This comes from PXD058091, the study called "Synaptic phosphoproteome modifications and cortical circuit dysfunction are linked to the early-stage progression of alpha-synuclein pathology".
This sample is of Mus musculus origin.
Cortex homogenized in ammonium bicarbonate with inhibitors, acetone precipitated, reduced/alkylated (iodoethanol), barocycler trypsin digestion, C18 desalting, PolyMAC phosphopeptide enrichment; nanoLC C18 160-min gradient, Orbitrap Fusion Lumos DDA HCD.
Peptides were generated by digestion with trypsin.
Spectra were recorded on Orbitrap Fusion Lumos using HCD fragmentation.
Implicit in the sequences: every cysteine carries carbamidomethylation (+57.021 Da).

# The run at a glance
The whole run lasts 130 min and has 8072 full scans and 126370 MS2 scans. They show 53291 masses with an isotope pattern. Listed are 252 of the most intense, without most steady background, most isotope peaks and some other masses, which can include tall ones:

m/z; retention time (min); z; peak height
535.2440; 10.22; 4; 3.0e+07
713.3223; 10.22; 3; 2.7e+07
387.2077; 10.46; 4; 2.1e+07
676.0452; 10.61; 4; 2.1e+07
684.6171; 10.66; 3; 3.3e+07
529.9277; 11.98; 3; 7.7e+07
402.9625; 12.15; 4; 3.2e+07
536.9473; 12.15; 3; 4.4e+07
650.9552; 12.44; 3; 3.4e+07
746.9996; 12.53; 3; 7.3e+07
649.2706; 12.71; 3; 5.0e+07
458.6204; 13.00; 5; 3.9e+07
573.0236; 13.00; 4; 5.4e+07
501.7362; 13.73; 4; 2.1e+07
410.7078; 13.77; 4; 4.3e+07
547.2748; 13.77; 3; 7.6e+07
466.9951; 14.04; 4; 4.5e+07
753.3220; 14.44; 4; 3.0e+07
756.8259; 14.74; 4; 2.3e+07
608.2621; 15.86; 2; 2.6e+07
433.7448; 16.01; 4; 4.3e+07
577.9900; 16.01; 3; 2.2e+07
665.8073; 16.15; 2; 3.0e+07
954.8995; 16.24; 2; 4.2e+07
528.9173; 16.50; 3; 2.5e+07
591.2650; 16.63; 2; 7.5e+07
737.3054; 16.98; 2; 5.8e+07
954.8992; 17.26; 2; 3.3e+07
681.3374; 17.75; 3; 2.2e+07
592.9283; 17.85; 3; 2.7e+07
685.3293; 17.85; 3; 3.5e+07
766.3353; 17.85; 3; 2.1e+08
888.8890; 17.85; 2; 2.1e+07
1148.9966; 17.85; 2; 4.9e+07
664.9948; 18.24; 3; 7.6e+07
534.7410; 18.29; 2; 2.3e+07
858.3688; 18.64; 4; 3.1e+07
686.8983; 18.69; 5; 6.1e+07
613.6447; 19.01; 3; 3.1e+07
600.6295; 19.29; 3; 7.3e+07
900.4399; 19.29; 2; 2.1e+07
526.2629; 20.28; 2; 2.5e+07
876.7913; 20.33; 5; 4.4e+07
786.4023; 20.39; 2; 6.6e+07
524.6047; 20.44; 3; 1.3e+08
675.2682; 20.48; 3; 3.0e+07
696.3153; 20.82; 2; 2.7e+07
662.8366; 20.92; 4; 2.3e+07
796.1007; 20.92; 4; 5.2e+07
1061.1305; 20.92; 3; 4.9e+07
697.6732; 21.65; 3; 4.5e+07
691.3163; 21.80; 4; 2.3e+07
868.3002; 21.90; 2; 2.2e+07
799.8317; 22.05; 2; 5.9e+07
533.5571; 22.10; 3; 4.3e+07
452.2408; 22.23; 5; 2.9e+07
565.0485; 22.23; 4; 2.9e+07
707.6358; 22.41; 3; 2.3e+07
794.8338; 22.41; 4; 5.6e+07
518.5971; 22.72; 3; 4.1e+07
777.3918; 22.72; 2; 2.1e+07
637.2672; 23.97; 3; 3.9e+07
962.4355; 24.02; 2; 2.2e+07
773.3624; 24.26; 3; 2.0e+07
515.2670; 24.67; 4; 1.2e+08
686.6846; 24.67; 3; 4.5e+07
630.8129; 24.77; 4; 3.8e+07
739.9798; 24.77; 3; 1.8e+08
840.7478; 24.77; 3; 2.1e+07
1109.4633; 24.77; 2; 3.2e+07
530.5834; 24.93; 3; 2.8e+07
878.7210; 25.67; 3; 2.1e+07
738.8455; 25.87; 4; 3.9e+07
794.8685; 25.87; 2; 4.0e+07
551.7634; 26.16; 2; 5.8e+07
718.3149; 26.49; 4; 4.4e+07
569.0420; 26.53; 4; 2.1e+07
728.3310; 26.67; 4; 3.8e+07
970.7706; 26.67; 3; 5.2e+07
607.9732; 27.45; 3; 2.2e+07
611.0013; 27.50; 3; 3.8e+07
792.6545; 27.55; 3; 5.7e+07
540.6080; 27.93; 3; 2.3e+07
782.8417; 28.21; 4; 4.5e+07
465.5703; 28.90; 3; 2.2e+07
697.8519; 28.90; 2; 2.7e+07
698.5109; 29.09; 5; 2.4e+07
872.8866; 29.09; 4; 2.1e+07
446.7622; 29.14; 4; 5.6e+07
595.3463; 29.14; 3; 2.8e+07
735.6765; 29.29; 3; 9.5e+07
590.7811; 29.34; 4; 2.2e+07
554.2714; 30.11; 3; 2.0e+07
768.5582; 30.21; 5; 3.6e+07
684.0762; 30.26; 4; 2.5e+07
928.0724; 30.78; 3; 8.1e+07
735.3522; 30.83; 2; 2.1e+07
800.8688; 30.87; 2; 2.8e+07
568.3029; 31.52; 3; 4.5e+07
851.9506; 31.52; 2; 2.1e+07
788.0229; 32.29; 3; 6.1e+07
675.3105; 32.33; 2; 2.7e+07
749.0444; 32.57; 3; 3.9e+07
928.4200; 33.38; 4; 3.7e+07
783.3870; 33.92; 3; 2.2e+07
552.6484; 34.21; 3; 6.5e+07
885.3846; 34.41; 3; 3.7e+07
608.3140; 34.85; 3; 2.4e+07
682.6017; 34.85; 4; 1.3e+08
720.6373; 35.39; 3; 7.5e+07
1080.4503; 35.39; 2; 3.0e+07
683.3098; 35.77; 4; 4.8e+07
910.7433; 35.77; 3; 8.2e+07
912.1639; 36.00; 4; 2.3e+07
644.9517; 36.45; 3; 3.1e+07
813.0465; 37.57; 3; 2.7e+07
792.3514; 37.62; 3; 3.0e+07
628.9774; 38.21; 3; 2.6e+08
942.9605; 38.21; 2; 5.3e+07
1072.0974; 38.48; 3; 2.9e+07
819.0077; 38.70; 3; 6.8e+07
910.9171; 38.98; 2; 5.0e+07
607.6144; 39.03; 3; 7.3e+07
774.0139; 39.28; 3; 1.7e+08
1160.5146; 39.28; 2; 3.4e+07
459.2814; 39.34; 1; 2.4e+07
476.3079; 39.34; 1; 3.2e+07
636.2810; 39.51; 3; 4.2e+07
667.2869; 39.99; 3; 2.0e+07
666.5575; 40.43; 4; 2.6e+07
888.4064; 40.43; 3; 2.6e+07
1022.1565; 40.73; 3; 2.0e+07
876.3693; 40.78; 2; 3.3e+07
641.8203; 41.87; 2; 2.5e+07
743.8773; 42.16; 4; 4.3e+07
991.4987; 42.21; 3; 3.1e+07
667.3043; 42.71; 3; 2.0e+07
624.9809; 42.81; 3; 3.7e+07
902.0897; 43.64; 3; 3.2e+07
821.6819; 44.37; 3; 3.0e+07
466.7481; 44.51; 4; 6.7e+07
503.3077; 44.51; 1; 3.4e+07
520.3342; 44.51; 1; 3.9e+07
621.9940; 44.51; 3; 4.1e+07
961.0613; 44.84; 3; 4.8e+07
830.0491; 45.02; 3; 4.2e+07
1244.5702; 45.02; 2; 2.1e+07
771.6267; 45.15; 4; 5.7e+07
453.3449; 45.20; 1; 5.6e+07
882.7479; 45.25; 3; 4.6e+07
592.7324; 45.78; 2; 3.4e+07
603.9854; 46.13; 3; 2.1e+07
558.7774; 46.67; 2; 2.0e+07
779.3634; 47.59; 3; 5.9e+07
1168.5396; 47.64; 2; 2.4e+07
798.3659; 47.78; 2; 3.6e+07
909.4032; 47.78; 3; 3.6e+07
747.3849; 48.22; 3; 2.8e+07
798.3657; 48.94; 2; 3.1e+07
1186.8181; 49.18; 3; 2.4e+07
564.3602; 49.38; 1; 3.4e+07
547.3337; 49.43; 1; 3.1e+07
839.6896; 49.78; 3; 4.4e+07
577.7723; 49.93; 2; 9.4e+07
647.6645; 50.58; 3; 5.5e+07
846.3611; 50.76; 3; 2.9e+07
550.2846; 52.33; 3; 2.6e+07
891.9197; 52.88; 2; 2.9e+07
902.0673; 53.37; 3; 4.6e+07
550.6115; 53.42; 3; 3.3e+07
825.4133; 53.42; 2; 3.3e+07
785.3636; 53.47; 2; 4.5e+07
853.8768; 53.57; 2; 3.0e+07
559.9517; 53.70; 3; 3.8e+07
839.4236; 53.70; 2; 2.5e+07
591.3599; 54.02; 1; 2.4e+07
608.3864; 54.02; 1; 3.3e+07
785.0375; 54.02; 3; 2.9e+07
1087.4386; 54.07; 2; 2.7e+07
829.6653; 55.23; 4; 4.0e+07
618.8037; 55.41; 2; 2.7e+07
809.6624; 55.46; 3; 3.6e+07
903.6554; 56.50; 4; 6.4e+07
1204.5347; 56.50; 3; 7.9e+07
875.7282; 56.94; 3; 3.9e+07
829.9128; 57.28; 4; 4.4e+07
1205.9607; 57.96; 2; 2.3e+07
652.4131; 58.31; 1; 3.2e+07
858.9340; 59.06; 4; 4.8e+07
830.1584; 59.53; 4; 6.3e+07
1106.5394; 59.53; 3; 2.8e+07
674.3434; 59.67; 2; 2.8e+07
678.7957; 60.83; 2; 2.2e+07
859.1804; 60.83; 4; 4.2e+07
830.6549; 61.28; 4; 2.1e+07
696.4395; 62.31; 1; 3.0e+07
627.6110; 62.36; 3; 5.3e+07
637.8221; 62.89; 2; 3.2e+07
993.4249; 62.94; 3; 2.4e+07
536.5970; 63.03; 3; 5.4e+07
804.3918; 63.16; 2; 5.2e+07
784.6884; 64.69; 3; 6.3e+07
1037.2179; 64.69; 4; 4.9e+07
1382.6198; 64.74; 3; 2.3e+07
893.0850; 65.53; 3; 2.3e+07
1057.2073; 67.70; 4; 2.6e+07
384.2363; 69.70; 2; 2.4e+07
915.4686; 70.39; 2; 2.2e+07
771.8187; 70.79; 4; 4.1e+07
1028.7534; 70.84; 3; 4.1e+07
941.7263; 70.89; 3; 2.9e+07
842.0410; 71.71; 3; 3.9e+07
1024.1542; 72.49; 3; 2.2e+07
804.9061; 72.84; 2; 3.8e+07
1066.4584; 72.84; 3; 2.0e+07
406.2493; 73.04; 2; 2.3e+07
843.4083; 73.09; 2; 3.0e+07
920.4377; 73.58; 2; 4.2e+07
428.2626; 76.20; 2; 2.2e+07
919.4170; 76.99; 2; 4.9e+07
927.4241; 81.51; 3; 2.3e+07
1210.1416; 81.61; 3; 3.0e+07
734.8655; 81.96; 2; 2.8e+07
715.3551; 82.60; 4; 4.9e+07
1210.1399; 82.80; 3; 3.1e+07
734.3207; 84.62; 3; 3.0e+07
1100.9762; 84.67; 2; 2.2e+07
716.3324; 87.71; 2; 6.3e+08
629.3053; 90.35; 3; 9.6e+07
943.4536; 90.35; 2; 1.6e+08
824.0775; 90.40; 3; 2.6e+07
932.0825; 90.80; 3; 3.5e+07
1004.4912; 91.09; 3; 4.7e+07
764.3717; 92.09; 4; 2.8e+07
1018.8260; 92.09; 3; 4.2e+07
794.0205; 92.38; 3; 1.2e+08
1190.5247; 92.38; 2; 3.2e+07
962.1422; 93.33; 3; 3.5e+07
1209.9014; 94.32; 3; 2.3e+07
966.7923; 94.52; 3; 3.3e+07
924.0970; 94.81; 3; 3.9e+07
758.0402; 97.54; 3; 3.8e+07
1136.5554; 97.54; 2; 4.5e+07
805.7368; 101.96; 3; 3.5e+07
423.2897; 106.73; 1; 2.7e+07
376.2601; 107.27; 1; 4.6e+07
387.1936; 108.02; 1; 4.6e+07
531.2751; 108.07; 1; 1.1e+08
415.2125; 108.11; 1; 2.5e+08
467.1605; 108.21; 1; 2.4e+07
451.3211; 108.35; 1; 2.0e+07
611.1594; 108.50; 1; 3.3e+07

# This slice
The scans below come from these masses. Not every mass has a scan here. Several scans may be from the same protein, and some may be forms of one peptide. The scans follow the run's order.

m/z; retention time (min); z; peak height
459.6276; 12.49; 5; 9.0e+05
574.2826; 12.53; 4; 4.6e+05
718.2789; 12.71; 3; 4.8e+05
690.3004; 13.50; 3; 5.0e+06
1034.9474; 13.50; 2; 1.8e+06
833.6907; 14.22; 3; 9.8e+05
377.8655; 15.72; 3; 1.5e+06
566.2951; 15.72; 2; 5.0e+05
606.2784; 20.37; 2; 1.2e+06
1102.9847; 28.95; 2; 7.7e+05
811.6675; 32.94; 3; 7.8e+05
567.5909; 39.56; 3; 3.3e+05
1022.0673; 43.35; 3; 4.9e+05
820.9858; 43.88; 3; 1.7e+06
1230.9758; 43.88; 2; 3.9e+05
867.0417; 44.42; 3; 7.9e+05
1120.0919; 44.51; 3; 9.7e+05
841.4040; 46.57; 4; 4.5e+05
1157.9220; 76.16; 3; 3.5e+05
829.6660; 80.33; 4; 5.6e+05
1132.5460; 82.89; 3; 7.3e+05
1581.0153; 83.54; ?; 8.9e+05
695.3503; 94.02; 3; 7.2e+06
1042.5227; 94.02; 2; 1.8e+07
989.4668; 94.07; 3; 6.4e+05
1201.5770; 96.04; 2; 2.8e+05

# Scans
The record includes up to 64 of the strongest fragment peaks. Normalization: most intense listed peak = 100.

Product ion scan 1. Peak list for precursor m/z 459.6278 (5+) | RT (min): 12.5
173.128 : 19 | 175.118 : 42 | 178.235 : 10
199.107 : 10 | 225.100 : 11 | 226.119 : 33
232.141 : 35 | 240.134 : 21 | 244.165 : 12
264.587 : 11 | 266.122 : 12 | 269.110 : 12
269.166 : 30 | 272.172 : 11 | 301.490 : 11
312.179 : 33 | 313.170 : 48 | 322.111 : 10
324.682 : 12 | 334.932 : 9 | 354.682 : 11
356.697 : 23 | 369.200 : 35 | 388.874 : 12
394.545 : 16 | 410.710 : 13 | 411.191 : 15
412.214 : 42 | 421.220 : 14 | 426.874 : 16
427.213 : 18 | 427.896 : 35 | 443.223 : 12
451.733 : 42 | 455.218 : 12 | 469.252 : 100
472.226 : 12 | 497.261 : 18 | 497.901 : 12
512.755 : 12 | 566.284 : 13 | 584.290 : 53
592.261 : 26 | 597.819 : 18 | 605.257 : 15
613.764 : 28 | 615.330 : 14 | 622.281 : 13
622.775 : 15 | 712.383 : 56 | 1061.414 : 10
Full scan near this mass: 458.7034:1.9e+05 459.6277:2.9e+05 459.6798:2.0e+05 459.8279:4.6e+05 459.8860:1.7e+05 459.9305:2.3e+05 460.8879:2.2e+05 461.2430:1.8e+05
Proposed peptide: DSHTRTTHYGSLPQKSQHGR at M+1 (prob. 0.99)
Peak labels: y1 = 175.12, y2 = 232.14, y3 = 369.20, y4 = 497.26, y5 = 584.29, y6 = 712.38, y6++ = 356.70, y8++ = 469.25, y8+++ = 313.17, y11++ = 597.82, y15+++ = 566.28, b11++ = 622.28, y7-NH3++ = 412.21, b3-H2O = 322.11, b11-NH3++ = 613.76, internal SH = 225.10, internal PQ = 226.12

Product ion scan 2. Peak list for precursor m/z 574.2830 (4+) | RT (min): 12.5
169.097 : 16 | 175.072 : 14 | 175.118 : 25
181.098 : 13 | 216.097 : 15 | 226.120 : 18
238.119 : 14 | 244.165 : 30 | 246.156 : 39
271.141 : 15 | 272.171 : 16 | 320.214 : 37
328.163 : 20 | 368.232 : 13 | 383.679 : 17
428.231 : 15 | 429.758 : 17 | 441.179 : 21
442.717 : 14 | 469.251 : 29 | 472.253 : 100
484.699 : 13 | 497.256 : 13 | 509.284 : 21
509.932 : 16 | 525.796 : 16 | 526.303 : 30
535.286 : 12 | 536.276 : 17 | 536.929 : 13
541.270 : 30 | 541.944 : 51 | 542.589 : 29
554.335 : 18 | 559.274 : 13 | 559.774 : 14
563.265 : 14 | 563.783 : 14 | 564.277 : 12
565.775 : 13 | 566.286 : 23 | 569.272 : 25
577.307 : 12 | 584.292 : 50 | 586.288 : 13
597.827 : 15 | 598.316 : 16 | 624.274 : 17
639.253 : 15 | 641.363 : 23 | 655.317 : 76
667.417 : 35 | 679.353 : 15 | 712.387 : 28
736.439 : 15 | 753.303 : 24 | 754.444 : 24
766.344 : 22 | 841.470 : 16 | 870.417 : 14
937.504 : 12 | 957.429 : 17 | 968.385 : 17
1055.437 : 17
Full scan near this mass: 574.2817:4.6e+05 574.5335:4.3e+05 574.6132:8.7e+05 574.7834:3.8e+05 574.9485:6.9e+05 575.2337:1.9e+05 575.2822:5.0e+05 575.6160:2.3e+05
Proposed peptide: DSHTRTTHYGSLPQKSQHGR at M+1 (prob. 0.99)
Peak labels: y1 = 175.12, y4 = 497.26, y5 = 584.29, y6 = 712.39, y8 = 937.50, y8++ = 469.25, y9++ = 525.80, y11++ = 597.83, y12++ = 679.35, y15+++ = 566.29, b4 = 441.18, a2 = 175.07, y9++ 13C = 526.30

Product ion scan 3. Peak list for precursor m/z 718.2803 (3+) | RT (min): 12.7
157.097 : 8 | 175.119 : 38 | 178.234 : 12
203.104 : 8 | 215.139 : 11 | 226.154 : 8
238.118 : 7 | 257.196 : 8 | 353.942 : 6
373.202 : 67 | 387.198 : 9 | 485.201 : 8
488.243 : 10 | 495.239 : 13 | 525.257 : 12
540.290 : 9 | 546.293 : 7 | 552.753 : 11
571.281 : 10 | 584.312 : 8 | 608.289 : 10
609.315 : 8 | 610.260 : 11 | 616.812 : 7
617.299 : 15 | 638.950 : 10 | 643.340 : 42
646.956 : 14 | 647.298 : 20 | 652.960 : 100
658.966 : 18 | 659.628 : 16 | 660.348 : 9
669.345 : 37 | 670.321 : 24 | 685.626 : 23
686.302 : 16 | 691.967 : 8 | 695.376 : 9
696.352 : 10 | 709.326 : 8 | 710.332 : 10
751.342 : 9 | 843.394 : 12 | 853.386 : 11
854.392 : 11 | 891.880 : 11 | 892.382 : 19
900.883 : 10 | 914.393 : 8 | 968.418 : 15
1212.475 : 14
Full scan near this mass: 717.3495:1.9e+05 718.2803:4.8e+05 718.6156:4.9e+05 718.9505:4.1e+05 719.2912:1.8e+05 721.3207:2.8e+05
Proposed peptide: ASVRGS(ph)S(ph)EDDEDTRTPDR (prob. 0.50); else AS(ph)VRGSS(ph)EDDEDTRTPDR (prob. 0.35); else AS(ph)VRGS(ph)SEDDEDTRTPDR (prob. 0.05)
The site of the modification is ambiguous.
Peak labels under the best match: y1 = 175.12, y3 = 387.20, y4 = 488.24, y6++ = 373.20, y8++ = 495.24, y9++ = 552.75, y10++ = 610.26, y7-NH3 = 843.39, b6-H3PO4 = 540.29, precursor-H3PO4+++ = 685.63

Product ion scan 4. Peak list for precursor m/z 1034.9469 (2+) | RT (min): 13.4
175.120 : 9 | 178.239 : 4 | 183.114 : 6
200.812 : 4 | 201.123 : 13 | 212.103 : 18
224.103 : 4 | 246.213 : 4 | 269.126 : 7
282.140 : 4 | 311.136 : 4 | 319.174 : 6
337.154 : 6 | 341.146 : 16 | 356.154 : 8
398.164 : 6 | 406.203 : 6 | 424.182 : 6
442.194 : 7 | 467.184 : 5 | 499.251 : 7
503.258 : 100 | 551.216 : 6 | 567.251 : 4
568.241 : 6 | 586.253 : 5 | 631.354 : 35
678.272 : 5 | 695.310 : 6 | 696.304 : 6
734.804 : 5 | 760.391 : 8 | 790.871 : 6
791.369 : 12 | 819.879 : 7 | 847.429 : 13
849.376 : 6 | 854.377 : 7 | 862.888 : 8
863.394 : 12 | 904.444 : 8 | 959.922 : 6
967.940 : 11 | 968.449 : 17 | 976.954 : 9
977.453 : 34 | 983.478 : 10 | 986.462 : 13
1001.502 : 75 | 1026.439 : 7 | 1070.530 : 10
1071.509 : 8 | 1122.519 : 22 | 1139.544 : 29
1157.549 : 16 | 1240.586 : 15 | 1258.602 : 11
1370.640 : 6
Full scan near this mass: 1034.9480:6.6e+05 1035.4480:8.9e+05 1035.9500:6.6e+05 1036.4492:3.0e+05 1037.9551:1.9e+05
Proposed peptide: EVSGPNETSS(ph)PGSEKPSGSR (prob. 0.90); else EVSGPNETS(ph)SPGSEKPSGSR (prob. 0.05)
The site of the modification is ambiguous.
Peak labels under the best match: y1 = 175.12, y3 = 319.17, y4 = 406.20, y5 = 503.26, y6 = 631.35, y7 = 760.39, y8 = 847.43, y9 = 904.44, y10 = 1001.50, y11-H3PO4 = 1070.53, y12-H3PO4 = 1157.55, y13-H3PO4 = 1258.60, y14-NH3++ = 734.80, a2 = 201.12, precursor-NH3++ = 1026.44, internal PN = 212.10, internal GPN = 269.13, internal PNE = 341.15, internal PNET = 442.19, internal PGSEK = 499.25

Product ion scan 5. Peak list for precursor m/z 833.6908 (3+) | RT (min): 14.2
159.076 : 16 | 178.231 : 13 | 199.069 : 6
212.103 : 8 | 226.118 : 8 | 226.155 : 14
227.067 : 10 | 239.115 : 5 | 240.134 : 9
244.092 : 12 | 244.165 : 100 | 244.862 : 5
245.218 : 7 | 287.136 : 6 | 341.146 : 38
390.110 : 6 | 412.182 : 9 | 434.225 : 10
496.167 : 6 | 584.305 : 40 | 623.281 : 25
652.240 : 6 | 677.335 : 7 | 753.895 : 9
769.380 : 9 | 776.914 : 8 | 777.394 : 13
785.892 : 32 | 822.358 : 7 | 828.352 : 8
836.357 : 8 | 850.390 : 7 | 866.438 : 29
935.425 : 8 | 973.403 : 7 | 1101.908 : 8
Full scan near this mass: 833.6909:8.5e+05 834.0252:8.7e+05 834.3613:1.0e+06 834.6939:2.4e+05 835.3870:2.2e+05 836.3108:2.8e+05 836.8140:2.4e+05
Proposed peptide: SAQDGNNASPSHTAS(ph)QPNAPQDPK (prob. 0.40); else SAQDGNNAS(ph)PSHTASQPNAPQDPK (prob. 0.25); else SAQDGNNASPSHT(ph)ASQPNAPQDPK (prob. 0.10); else SAQDGNNASPS(ph)HTASQPNAPQDPK (prob. 0.10)
The site of the modification is ambiguous.
Peak labels under the best match: y2 = 244.17, y5 = 584.31, y7 = 769.38, y8 = 866.44, b2 = 159.08, b3 = 287.14, y2-H2O = 226.16, internal PQD = 341.15, internal APQD = 412.18, internal PNAPQD = 623.28

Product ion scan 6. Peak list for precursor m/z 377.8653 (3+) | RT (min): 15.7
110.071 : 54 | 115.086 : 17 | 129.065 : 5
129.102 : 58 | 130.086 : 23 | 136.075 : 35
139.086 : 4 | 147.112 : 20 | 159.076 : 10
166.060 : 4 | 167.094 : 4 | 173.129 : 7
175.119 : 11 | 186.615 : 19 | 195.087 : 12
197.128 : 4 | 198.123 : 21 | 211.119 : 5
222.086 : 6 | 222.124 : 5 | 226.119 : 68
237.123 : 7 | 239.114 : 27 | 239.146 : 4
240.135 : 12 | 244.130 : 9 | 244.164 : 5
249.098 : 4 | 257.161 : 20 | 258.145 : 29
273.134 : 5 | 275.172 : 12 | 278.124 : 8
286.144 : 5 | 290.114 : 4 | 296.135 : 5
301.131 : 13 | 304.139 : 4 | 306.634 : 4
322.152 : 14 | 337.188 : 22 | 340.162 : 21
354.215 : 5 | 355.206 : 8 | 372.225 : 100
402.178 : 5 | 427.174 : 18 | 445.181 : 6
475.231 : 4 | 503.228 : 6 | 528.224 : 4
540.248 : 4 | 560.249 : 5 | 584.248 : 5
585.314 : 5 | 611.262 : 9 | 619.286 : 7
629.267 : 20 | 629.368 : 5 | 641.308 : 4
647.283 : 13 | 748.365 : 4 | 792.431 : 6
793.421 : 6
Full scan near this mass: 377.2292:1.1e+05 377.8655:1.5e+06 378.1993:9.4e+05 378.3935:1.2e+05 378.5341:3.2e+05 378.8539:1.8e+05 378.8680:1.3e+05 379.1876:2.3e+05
Proposed peptide: TTHYGSLPQK (prob. 0.99)
Peak labels: y1 = 147.11, y2 = 275.17, y3 = 372.23, y3++ = 186.62, y6 = 629.37, y7 = 792.43, b3 = 340.16, b4 = 503.23, b5 = 560.25, b6 = 647.28, y1-H2O = 129.10, y1-NH3 = 130.09, y2-H2O = 257.16, y2-NH3 = 258.15, y3-H2O = 354.22, b3-H2O = 322.15, b6-H2O = 629.27, a4 = 475.23, a6 = 619.29, internal PQ-CO = 198.12, internal TH-CO = 211.12, internal PQ = 226.12, internal TH = 239.11, internal HY-CO = 273.13, internal HY = 301.13, internal THY = 402.18, internal HYGS = 445.18, Imm-H = 110.07, Imm-Y = 136.08

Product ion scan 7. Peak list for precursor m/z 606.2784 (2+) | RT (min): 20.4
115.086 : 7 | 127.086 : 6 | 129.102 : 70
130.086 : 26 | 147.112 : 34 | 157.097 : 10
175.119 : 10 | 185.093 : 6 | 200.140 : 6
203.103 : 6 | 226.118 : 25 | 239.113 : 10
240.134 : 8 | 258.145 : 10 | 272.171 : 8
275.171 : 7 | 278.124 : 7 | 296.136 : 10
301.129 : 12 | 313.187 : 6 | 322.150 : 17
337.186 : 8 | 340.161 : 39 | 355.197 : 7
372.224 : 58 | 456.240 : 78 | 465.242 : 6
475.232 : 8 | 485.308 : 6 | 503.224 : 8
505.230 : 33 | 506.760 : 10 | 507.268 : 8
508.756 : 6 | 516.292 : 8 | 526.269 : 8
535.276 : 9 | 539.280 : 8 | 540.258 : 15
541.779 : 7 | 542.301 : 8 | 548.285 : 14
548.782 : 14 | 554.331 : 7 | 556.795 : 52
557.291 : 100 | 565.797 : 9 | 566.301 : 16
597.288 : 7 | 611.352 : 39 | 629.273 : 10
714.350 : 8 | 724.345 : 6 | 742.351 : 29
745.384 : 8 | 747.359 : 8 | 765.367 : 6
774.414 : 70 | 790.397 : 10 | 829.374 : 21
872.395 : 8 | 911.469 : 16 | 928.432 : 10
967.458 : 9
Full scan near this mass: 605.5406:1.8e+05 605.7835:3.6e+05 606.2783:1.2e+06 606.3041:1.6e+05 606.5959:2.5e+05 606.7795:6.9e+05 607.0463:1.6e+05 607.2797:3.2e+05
Relative to scan 6, this peptide measures about 79.97 Da heavier. The peaks in common include that scan's b3, b4, y1, y2 and y3. Shifted by that mass: scan 6's y7 to 872.40.
Proposed peptide: TTHYGS(ph)LPQK (prob. 0.99)
Peak labels: y1 = 147.11, y2 = 275.17, y3 = 372.22, y4 = 485.31, y7 = 872.40, y8++ = 505.23, b2 = 203.10, b3 = 340.16, b4 = 503.22, y1-H2O = 129.10, y1-NH3 = 130.09, y2-NH3 = 258.15, y3-NH3 = 355.20, y5-H3PO4 = 554.33, y6-H3PO4 = 611.35, y7-H3PO4 = 774.41, y8-H3PO4 = 911.47, y8-H3PO4++ = 456.24, y9-H3PO4++ = 506.76, b2-H2O = 185.09, b3-H2O = 322.15, b6-H3PO4 = 629.27, b7-H3PO4 = 742.35, b9-H3PO4 = 967.46, a4 = 475.23, precursor-H3PO4++ = 557.29, internal PQ = 226.12, internal TH = 239.11, internal HY = 301.13

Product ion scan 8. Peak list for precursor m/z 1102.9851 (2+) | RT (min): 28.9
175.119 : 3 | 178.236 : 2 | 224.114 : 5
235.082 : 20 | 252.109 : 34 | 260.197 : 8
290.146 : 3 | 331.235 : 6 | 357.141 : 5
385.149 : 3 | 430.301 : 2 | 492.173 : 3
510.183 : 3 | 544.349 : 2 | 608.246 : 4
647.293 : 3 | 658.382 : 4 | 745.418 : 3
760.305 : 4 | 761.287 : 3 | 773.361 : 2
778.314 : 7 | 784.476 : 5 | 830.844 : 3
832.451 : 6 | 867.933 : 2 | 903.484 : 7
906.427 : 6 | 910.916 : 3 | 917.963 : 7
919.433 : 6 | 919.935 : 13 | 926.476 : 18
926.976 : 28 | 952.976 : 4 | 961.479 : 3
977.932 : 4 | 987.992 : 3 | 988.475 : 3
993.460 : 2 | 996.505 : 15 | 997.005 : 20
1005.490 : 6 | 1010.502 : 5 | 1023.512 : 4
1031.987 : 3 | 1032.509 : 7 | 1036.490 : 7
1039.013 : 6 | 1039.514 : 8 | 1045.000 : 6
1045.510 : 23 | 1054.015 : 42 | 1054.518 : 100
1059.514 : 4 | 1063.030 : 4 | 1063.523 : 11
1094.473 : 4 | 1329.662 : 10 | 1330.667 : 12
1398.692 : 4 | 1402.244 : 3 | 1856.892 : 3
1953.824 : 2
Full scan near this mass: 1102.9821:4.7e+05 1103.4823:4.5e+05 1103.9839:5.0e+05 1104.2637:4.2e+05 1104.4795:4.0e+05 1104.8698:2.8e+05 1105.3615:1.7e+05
Proposed peptide: NHPGSDTS(ph)PEAEASSGGGGVALK (prob. 0.75); else NHPGSDT(ph)SPEAEASSGGGGVALK (prob. 0.15)
The site of the modification is ambiguous.
Peak labels under the best match: y2 = 260.20, y3 = 331.24, y4 = 430.30, y6 = 544.35, y8 = 658.38, y9 = 745.42, y10 = 832.45, y11 = 903.48, y15 = 1329.66, y21 = 1953.82, b2 = 252.11, b6 = 608.25, y16-H3PO4 = 1398.69, b2-NH3 = 235.08, b8-H3PO4 = 778.31, a2 = 224.11, precursor-NH3++ = 1094.47, internal PGSD = 357.14, y15 13C = 1330.67

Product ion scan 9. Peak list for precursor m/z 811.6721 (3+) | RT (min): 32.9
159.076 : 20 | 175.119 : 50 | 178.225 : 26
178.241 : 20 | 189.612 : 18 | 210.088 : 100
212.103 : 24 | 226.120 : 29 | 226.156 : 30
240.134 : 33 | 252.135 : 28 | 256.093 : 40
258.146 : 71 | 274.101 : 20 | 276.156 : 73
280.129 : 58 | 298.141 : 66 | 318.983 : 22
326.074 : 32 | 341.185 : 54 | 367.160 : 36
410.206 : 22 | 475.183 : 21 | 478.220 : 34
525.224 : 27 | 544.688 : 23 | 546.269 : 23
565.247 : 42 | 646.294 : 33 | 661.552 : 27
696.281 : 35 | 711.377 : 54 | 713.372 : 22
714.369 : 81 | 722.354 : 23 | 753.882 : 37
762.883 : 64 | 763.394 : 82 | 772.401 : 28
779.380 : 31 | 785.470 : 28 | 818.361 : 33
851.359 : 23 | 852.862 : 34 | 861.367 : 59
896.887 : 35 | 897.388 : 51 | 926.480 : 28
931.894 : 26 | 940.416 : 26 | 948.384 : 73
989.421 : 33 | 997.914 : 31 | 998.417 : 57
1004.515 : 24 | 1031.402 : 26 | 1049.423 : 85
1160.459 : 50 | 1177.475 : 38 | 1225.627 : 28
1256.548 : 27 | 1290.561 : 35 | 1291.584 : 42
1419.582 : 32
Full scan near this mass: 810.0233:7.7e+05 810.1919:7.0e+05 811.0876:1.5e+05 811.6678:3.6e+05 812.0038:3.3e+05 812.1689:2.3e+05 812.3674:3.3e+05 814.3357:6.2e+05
Proposed peptide: ASS(ph)IDSASNTELQTHDMSSDEK (prob. 0.80); else AS(ph)SIDSASNTELQTHDMSSDEK (prob. 0.10)
The site of the modification is ambiguous.
Peak labels under the best match: y2 = 276.16, y4 = 478.22, y5 = 565.25, y6 = 696.28, y8 = 948.38, y9 = 1049.42, y10 = 1177.48, y11 = 1290.56, y12 = 1419.58, y15++ = 861.37, y16++ = 896.89, y17++ = 940.42, y18++ = 997.91, b2 = 159.08, b3 = 326.07, y2-H2O = 258.15, y9-H2O = 1031.40, y10-NH3 = 1160.46, y15-NH3++ = 852.86, y17-NH3++ = 931.89, y18-NH3++ = 989.42, b4-H3PO4 = 341.19, y16++ 13C = 897.39, y18++ 13C = 998.42

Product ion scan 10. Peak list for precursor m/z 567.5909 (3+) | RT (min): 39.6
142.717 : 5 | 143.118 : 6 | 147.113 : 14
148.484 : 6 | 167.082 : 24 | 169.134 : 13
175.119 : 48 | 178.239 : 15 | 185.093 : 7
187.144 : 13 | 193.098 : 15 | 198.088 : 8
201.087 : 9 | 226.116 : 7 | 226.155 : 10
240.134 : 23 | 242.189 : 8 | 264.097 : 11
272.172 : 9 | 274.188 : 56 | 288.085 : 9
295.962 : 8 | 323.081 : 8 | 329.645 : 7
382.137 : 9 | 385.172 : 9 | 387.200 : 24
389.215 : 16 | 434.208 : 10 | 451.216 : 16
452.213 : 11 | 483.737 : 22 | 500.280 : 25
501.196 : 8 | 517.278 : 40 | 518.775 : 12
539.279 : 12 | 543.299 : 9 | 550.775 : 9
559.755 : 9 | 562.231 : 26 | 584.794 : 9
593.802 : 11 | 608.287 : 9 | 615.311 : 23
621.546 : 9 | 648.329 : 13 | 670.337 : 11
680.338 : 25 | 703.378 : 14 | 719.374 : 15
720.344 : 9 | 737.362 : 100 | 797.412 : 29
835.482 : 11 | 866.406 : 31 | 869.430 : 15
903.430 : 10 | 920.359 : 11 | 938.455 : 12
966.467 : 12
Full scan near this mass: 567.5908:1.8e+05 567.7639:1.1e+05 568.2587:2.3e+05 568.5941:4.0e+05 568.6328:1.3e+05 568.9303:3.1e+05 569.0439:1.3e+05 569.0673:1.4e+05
Proposed peptide: TLS(ph)PTPSAEGYQDVR (prob. 0.60); else T(ph)LSPTPSAEGYQDVR (prob. 0.25); else TLSPT(ph)PSAEGYQDVR (prob. 0.10)
The site of the modification is ambiguous.
Peak labels under the best match: y1 = 175.12, y2 = 274.19, y3 = 389.22, y4 = 517.28, y5 = 680.34, y6 = 737.36, y7 = 866.41, b3 = 382.14, y6-NH3 = 720.34, b5-H2O = 562.23, a2 = 187.14, internal PSAE = 385.17

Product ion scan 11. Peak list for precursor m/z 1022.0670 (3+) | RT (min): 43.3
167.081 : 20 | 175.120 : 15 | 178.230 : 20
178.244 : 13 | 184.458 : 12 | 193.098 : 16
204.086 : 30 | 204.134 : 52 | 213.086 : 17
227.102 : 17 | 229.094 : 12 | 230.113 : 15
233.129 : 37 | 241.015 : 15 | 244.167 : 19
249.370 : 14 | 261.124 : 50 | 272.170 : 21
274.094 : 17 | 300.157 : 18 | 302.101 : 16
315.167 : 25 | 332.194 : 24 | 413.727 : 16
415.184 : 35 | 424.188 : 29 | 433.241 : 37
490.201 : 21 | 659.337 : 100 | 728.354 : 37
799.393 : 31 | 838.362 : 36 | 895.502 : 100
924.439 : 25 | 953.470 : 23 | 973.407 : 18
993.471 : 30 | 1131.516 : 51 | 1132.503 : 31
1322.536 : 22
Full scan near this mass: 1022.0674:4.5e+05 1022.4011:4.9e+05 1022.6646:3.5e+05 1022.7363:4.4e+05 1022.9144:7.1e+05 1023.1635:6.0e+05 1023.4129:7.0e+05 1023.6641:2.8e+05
Proposed peptide: LGEDPYYTENGGGQGYS(ph)SGPGAS(ph)PETQGK at M+1 (prob. 0.40); else LGEDPYYTENGGGQGYSS(ph)GPGAS(ph)PETQGK at M+1 (prob. 0.35); else LGEDPYYTENGGGQGY(ph)SSGPGAS(ph)PETQGK at M+1 (prob. 0.10)
The site of the modification is ambiguous.
Peak labels under the best match: y2 = 204.13, y3 = 332.19, y4 = 433.24, y6 = 659.34, b3 = 300.16, b4 = 415.18, b7 = 838.36, y3-NH3 = 315.17, y7-H3PO4 = 728.35, y8-H3PO4 = 799.39, y10-H3PO4 = 953.47, internal NGG = 229.09, internal GED = 302.10, internal PYY = 424.19

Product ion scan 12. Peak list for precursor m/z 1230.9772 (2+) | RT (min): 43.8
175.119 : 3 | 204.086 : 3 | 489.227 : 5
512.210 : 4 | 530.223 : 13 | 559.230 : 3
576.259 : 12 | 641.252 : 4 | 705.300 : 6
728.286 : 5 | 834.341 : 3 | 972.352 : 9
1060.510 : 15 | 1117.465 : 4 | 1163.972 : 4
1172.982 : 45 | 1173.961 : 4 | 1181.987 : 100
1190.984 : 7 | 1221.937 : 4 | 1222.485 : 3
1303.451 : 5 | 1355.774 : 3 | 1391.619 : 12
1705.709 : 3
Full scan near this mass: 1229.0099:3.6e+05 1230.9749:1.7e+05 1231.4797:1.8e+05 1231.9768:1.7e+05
Proposed peptide: EREDES(ph)EDESDILEESPCGR (prob. 0.98)
Peak labels: y1 = 175.12, y4 = 489.23, y5 = 576.26, y6 = 705.30, y7 = 834.34, y9 = 1060.51, y12 = 1391.62, b4 = 530.22, y5-NH3 = 559.23, y19-H3PO4++ = 1117.47, b4-H2O = 512.21, b5-H2O = 641.25, b6-H3PO4 = 728.29, b8-H3PO4 = 972.35, b11-H3PO4 = 1303.45, precursor-H3PO4++ = 1181.99

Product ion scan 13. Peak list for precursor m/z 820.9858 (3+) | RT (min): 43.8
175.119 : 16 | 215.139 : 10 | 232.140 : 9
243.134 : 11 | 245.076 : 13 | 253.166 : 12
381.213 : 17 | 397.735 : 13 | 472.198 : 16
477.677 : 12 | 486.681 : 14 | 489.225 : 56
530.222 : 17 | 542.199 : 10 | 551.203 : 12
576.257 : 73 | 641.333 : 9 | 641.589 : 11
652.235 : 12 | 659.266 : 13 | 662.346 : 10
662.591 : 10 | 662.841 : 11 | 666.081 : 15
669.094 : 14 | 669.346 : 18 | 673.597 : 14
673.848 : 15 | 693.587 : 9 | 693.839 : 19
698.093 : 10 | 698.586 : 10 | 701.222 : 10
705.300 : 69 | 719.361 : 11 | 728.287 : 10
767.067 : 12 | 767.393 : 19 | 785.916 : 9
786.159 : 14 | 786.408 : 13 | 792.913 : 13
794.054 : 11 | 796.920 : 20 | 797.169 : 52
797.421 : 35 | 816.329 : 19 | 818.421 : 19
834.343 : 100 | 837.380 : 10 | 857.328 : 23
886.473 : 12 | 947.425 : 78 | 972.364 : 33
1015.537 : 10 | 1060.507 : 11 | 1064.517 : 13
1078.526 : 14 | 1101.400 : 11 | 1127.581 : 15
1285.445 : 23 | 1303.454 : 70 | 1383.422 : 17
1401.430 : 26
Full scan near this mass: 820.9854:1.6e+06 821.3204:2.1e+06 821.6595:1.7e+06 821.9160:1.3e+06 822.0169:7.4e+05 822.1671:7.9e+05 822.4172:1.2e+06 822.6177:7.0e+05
Same neutral mass as scan 12, in a different charge state and at about the same time. The peaks in common include that scan's b4, y1, y4, y5, y6, y7 and y9.
Proposed peptide: EREDES(ph)EDESDILEESPCGR (prob. 0.99)
Peak labels: y1 = 175.12, y2 = 232.14, y4 = 489.23, y5 = 576.26, y6 = 705.30, y7 = 834.34, y8 = 947.43, y9 = 1060.51, b4 = 530.22, b5 = 659.27, b11 = 1401.43, b11++ = 701.22, y4-NH3 = 472.20, y7-H2O = 816.33, b6-H3PO4 = 728.29, b7-H3PO4 = 857.33, b8-H3PO4 = 972.36, b8-H3PO4++ = 486.68, b9-H3PO4 = 1101.40, b9-H3PO4++ = 551.20, b11-H3PO4 = 1303.45, b11-H2O = 1383.42, b11-H3PO4++ = 652.24, internal LE-CO = 215.14, internal LE = 243.13, internal ED = 245.08

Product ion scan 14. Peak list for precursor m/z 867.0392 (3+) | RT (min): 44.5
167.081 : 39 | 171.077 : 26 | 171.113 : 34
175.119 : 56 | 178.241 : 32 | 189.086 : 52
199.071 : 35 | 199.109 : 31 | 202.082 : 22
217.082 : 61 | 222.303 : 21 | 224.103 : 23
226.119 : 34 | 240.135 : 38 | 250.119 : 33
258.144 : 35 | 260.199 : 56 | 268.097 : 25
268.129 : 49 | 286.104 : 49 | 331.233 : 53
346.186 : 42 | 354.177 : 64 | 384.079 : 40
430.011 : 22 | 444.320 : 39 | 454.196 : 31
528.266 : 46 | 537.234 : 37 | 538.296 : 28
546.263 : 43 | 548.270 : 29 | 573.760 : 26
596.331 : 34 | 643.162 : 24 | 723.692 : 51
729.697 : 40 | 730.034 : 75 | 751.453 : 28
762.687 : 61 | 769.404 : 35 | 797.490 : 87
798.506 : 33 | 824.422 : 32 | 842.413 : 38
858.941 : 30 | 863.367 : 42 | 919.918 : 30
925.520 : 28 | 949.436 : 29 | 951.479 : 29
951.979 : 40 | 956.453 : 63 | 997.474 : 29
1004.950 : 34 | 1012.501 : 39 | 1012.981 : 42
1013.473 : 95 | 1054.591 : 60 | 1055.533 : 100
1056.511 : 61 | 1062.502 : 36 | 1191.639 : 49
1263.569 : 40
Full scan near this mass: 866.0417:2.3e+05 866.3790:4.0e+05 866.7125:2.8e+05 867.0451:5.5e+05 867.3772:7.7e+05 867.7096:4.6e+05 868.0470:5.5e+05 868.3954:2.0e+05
Proposed peptide: SES(ph)PTADS(ph)DASSLHEQPQQIAIK (prob. 0.25); else SES(ph)PTADSDAS(ph)SLHEQPQQIAIK (prob. 0.25); else SES(ph)PTADSDASS(ph)LHEQPQQIAIK (prob. 0.15); else SES(ph)PT(ph)ADSDASSLHEQPQQIAIK (prob. 0.10)
The site of the modification is ambiguous.
Peak labels under the best match: y2 = 260.20, y3 = 331.23, y4 = 444.32, y7 = 797.49, y9 = 1054.59, y10 = 1191.64, y10++ = 596.33, b2 = 217.08, b3 = 384.08, y15-NH3++ = 824.42, b2-H2O = 199.07, b3-H3PO4 = 286.10, a2 = 189.09, internal QPQ = 354.18, internal PQQIA = 538.30

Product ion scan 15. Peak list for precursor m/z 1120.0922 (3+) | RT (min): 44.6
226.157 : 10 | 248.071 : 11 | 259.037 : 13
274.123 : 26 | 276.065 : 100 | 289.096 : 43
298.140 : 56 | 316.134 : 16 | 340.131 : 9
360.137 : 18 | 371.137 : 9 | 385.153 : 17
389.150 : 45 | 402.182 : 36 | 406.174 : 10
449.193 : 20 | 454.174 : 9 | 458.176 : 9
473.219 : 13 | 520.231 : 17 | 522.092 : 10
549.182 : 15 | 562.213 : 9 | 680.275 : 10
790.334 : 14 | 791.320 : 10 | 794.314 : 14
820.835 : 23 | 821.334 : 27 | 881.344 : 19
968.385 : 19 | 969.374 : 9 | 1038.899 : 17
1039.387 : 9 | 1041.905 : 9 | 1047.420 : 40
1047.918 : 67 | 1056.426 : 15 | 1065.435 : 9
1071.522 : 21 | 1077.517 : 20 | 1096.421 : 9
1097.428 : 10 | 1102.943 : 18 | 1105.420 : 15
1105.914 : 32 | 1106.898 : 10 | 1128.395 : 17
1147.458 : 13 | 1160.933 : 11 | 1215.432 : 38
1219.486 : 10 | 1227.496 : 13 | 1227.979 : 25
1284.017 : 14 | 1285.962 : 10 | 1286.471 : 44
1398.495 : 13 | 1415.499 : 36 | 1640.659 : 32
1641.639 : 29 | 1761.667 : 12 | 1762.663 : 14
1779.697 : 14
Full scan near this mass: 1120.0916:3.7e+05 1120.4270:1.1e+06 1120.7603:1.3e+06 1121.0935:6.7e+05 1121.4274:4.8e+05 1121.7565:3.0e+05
Proposed peptide: DCLCQLCAQPMSSS(ph)PKEASCSSNCAGCGR (prob. 0.65); else DCLCQLCAQPMS(ph)SSPKEASCSSNCAGCGR (prob. 0.20); else DCLCQLCAQPMSS(ph)SPKEASCSSNCAGCGR (prob. 0.15)
The site of the modification is ambiguous.
Peak labels under the best match: y4 = 449.19, y5 = 520.23, y7 = 794.31, y8 = 881.34, y10 = 1128.40, y11 = 1215.43, y12 = 1286.47, y13 = 1415.50, y15 = 1640.66, y15++ = 820.84, y20++ = 1105.42, b2 = 276.07, b3 = 389.15, b4 = 549.18, b6 = 790.33, y13-NH3 = 1398.50, y20-H3PO4++ = 1056.43, y20-H2O++ = 1096.42, y21-NH3++ = 1160.93, b3-H2O = 371.14, a2 = 248.07, internal PK = 226.16, internal CL = 274.12, internal CQ = 289.10, internal PMS = 316.13, internal CAQ = 360.14, internal LCQ = 402.18, internal QLCA = 473.22, internal CLCQ = 562.21, y15++ 13C = 821.33, y20++ 13C = 1105.91

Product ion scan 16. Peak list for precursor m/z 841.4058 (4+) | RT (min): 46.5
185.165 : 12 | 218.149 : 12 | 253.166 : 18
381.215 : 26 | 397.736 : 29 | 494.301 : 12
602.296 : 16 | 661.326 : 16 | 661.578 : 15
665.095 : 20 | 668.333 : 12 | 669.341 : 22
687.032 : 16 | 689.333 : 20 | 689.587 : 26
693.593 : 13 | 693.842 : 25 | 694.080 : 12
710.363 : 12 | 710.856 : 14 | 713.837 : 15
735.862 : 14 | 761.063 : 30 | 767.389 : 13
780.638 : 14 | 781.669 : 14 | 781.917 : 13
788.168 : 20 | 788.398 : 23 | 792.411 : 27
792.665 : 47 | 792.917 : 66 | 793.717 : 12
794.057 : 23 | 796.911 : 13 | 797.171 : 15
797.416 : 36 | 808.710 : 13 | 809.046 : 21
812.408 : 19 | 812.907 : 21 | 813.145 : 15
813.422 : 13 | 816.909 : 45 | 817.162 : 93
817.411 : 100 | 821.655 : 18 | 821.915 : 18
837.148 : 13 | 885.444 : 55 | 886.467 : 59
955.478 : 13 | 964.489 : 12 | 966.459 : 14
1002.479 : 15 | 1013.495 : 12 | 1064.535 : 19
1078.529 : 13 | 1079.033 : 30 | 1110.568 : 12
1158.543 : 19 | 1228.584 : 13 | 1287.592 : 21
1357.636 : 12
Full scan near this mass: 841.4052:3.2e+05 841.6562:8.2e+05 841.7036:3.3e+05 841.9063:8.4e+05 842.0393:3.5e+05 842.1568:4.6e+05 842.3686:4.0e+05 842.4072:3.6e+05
Proposed peptide: no confident match

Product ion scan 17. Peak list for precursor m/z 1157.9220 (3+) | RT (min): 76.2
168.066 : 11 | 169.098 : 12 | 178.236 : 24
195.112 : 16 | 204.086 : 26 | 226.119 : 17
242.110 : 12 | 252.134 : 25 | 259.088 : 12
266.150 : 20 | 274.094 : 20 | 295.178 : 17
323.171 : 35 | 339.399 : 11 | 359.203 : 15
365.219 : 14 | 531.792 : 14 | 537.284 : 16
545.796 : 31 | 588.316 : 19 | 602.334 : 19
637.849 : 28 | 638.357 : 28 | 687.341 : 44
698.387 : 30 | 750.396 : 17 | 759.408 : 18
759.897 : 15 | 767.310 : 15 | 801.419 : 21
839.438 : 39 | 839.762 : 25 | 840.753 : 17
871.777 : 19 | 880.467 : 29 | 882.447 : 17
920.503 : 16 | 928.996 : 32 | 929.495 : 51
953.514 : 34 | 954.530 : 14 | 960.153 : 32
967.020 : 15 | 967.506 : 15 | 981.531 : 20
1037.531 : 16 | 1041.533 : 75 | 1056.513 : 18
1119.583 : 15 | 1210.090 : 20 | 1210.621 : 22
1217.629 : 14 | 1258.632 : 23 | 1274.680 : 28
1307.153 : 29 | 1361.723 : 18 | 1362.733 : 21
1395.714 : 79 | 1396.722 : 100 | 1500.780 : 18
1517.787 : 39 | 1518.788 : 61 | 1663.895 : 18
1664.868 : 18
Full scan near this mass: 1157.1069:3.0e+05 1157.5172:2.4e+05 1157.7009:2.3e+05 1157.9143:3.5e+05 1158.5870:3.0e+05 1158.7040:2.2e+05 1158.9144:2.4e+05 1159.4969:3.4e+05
Proposed peptide: RLNNLSPASHLASSS(ph)PPPGLPSGLPSGLPSGSPSR (prob. 0.70); else RLNNLSPASHLASS(ph)SPPPGLPSGLPSGLPSGSPSR (prob. 0.15)
The site of the modification is ambiguous.
Peak labels under the best match: y3 = 359.20, y5++ = 252.13, y7 = 687.34, y11 = 1041.53, y15 = 1395.71, y19++ = 880.47, y20++ = 929.00, b6 = 698.39, b9 = 953.51, b10++ = 545.80, b11++ = 602.33, b12 = 1274.68, b12++ = 637.85, b13 = 1361.72, y9-H2O = 839.44, b10-NH3++ = 537.28, b15-H3PO4 = 1517.79, internal PPGL = 365.22, b12++ 13C = 638.36, y20++ 13C = 929.50, b13 13C = 1362.73, y15 13C = 1396.72, b15-H3PO4 13C = 1518.79

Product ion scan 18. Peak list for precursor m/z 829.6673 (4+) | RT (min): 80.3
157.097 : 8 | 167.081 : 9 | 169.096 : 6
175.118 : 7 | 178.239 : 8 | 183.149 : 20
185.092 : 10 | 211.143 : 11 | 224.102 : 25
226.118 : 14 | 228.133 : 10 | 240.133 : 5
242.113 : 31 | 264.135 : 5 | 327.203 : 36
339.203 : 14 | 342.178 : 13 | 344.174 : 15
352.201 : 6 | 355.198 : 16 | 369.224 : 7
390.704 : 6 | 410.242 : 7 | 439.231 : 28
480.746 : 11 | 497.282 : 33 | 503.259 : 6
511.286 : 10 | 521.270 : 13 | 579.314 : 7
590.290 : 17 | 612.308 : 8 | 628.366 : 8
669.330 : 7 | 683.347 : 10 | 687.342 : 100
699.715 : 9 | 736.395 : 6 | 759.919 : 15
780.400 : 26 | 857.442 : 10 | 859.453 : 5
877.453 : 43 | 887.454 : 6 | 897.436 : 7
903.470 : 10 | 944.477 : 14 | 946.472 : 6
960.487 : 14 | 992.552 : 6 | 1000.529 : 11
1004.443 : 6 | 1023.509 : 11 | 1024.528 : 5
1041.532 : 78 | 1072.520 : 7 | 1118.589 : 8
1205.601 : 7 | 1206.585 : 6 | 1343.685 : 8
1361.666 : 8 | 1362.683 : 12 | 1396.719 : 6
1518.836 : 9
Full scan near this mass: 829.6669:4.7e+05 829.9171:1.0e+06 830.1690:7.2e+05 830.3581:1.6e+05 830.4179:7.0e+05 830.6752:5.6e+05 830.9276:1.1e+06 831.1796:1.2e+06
Proposed peptide: LNNLSPASHLASSS(ph)PPPGLPSGLPSGLPSGSPSR (prob. 0.40); else LNNLSPASHLAS(ph)SSPPPGLPSGLPSGLPSGSPSR (prob. 0.15); else LNNLSPASHLASS(ph)SPPPGLPSGLPSGLPSGSPSR (prob. 0.10); else LNNLS(ph)PASHLASSSPPPGLPSGLPSGLPSGSPSR (prob. 0.10)
The site of the modification is ambiguous.
Peak labels under the best match: y1 = 175.12, y5 = 503.26, y6 = 590.29, y7 = 687.34, y7++ = 344.17, y9 = 857.44, y10 = 944.48, y11 = 1041.53, y11++ = 521.27, b2 = 228.13, b3 = 342.18, b11 = 1118.59, y7-H2O = 669.33, y11-H2O = 1023.51, b8-NH3 = 780.40, b14-H3PO4 = 1361.67, b22-H2O++ = 1072.52, internal SP-CO = 157.10, internal SP-H2O = 167.08, internal PA = 169.10, internal LP-CO = 183.15, internal SP = 185.09, internal LP = 211.14, internal PSG-H2O = 224.10, internal PSG = 242.11, internal GLPS = 355.20

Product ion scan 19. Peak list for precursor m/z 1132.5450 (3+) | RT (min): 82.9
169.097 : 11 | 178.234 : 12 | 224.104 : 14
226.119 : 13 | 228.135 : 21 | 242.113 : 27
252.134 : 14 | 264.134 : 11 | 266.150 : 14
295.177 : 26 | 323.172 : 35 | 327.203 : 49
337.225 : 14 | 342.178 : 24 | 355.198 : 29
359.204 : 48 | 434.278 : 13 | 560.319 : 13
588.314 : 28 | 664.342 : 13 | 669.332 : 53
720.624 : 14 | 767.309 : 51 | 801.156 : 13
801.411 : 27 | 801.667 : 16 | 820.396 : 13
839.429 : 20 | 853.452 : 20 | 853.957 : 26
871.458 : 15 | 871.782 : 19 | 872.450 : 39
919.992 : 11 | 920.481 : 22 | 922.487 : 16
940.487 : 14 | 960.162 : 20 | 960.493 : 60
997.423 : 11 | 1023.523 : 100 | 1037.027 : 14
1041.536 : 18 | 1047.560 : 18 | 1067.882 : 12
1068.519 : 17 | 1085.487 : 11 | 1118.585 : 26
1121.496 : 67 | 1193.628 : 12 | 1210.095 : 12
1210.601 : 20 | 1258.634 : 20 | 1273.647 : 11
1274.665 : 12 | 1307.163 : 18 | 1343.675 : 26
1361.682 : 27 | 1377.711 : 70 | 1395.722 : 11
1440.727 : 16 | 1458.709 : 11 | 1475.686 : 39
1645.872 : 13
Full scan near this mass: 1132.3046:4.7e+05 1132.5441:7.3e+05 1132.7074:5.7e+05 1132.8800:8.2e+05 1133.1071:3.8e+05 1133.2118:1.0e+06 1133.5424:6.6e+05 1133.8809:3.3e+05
Proposed peptide: LNNLSPASHLASSS(ph)PPPGLPSGLPSGLPSGS(ph)PSR (prob. 0.45); else LNNLSPASHLASS(ph)SPPPGLPSGLPSGLPSGS(ph)PSR (prob. 0.15); else LNNLSPASHLAS(ph)SSPPPGLPSGLPSGLPSGS(ph)PSR (prob. 0.10); else LNNLSPASHLASSS(ph)PPPGLPSGLPSGLPS(ph)GSPSR (prob. 0.10)
The site of the modification is ambiguous.
Peak labels under the best match: y3 = 359.20, y7 = 767.31, y11 = 1121.50, y15 = 1475.69, b2 = 228.14, b3 = 342.18, b10 = 1047.56, y7-H3PO4 = 669.33, y11-H3PO4 = 1023.52, y13-H3PO4 = 1193.63, y15-H3PO4 = 1377.71, y20-H3PO4++ = 919.99, b14-H3PO4 = 1361.68, internal PA = 169.10, internal PSG-H2O = 224.10, internal PSG = 242.11, internal PPG = 252.13, internal GLPS = 355.20

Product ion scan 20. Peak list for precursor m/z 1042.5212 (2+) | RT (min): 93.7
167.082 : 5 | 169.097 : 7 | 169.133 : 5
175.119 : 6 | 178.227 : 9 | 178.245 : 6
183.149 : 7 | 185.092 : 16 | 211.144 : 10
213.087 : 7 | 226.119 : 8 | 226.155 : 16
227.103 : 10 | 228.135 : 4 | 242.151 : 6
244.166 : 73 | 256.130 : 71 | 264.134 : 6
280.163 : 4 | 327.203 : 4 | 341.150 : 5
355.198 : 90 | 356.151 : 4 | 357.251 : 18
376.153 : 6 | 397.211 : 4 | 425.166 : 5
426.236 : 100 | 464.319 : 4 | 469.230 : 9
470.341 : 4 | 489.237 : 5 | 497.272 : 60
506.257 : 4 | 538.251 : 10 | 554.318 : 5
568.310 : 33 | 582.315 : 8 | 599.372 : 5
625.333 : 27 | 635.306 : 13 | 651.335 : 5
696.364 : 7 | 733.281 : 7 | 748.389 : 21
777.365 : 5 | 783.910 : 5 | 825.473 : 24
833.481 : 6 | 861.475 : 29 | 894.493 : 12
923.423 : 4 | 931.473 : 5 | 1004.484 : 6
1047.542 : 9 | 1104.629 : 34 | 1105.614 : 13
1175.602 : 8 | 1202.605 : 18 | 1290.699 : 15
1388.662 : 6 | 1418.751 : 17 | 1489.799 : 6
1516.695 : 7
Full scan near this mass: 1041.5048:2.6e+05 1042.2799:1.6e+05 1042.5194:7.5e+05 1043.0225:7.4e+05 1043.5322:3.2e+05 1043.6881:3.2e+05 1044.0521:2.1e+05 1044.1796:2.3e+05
Proposed peptide: (ac)-AAAVAAAGAGEPLS(ph)PEELLPK (prob. 0.99)
Peak labels: y2 = 244.17, y3 = 357.25, y5 = 599.37, y7 = 825.47, y10 = 1202.61, y12 = 1388.66, b2 = 185.09, b3 = 256.13, b4 = 355.20, b5 = 426.24, b6 = 497.27, b7 = 568.31, b8 = 625.33, b9 = 696.36, y2-H2O = 226.16, y8-H3PO4 = 894.49, y10-H3PO4 = 1104.63, y12-H3PO4 = 1290.70, y14-H3PO4 = 1418.75, y15-H3PO4 = 1489.80, b2-H2O = 167.08, a3 = 228.14, a4 = 327.20, internal PL-CO = 183.15, internal PL = 211.14, internal EP = 227.10, internal AAV = 242.15, internal GEPL = 397.21, internal PEEL = 469.23, internal PEELL = 582.32, internal PLS(ph)PEE = 733.28

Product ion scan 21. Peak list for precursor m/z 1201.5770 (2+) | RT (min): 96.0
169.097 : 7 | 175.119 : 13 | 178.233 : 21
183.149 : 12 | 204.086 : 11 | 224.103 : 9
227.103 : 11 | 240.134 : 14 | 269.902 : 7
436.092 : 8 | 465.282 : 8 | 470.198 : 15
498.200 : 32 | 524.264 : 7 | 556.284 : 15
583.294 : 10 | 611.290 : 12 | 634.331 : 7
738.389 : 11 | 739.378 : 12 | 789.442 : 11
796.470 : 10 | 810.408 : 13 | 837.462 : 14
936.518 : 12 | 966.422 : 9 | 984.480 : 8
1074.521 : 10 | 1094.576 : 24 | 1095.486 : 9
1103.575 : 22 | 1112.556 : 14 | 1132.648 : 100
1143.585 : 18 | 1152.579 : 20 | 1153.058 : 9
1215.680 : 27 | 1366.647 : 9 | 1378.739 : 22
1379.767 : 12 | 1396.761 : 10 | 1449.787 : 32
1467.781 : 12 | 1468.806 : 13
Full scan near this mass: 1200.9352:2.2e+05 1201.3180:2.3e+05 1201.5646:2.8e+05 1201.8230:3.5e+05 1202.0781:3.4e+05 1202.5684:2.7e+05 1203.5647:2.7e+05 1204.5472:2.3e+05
Proposed peptide: EYGS(ph)PLKAYT(ph)PVVVTLWYR (prob. 0.75); else EY(ph)GSPLKAYT(ph)PVVVTLWYR (prob. 0.15)
The site of the modification is ambiguous.
Peak labels under the best match: y1 = 175.12, y3 = 524.26, y5 = 738.39, y6 = 837.46, y7 = 936.52, y9 = 1132.65, y10-H3PO4 = 1215.68, y11-H3PO4 = 1378.74, y12-H3PO4 = 1449.79, y13-H3PO4++ = 789.44, precursor-H3PO4++ = 1152.58

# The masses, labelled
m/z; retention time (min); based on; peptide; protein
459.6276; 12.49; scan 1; DSHTRTTHYGSLPQKSQHGR at M+1; Mbp (or a close relative)
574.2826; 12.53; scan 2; DSHTRTTHYGSLPQKSQHGR at M+1; Mbp (or a close relative)
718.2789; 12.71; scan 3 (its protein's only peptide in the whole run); ASVRGS(ph)S(ph)EDDEDTRTPDR (site uncertain); Lemd2 (rests on one peptide)
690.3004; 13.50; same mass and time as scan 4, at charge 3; EVSGPNETSS(ph)PGSEKPSGSR (site uncertain); Srcin1
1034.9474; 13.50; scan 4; EVSGPNETSS(ph)PGSEKPSGSR (site uncertain); Srcin1
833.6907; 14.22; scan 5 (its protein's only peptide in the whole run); SAQDGNNASPSHTAS(ph)QPNAPQDPK (site uncertain); Dzip3 (rests on one peptide)
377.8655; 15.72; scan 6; TTHYGSLPQK; Mbp (or a close relative)
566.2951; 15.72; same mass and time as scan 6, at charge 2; TTHYGSLPQK; Mbp (or a close relative)
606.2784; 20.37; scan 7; TTHYGS(ph)LPQK; Mbp (or a close relative)
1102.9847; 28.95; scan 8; NHPGSDTS(ph)PEAEASSGGGGVALK (site uncertain); Slc7a8
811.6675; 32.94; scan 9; ASS(ph)IDSASNTELQTHDMSSDEK (site uncertain); Lrba
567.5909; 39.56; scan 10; TLS(ph)PTPSAEGYQDVR (site uncertain); Ablim1
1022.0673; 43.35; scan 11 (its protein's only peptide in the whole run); LGEDPYYTENGGGQGYS(ph)SGPGAS(ph)PETQGK at M+1 (site uncertain); Cd34 (rests on one peptide)
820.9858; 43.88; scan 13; EREDES(ph)EDESDILEESPCGR; Nrbp2
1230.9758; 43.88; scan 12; EREDES(ph)EDESDILEESPCGR; Nrbp2
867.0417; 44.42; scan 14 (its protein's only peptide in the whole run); SES(ph)PTADS(ph)DASSLHEQPQQIAIK (only a guess); Mfap3l, if the peptide is right (rests on one peptide)
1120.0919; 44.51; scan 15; DCLCQLCAQPMSSS(ph)PKEASCSSNCAGCGR (site uncertain); Ablim1
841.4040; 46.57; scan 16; unlabelled; -
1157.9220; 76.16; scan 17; RLNNLSPASHLASSS(ph)PPPGLPSGLPSGLPSGSPSR (site uncertain); Srcin1
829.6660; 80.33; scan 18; LNNLSPASHLASSS(ph)PPPGLPSGLPSGLPSGSPSR (only a guess); Srcin1, if the peptide is right
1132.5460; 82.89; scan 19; LNNLSPASHLASSS(ph)PPPGLPSGLPSGLPSGS(ph)PSR (only a guess); Srcin1, if the peptide is right
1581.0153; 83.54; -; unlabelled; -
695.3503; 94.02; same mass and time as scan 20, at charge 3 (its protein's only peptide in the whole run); (ac)-AAAVAAAGAGEPLS(ph)PEELLPK; Tomm22 (rests on one peptide)
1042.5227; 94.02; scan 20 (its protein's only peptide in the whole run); (ac)-AAAVAAAGAGEPLS(ph)PEELLPK; Tomm22 (rests on one peptide)
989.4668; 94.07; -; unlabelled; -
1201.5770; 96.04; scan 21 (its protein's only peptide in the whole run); EYGS(ph)PLKAYT(ph)PVVVTLWYR (site uncertain); Cdk11b (rests on one peptide)

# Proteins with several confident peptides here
- Scans 1, 2, 6 and 7: 2 peptides of Isoform 4 of Myelin basic protein (Mbp, P04370-4). These scans cover residues 84-103 of its 195 residues. Each could also come from a close relative.
- Scans 4 and 17: 2 peptides of SRC kinase signaling inhibitor 1 (Srcin1, Q9QWI6). These scans cover residues 361-395 and 1213-1232 of its 1250 residues. Scans 18 and 19 may belong here too.
- Scans 10 and 15: 2 peptides of Actin-binding LIM protein 1 (Ablim1, Q8K4G5). These scans cover residues 203-231 and 473-487 of its 861 residues.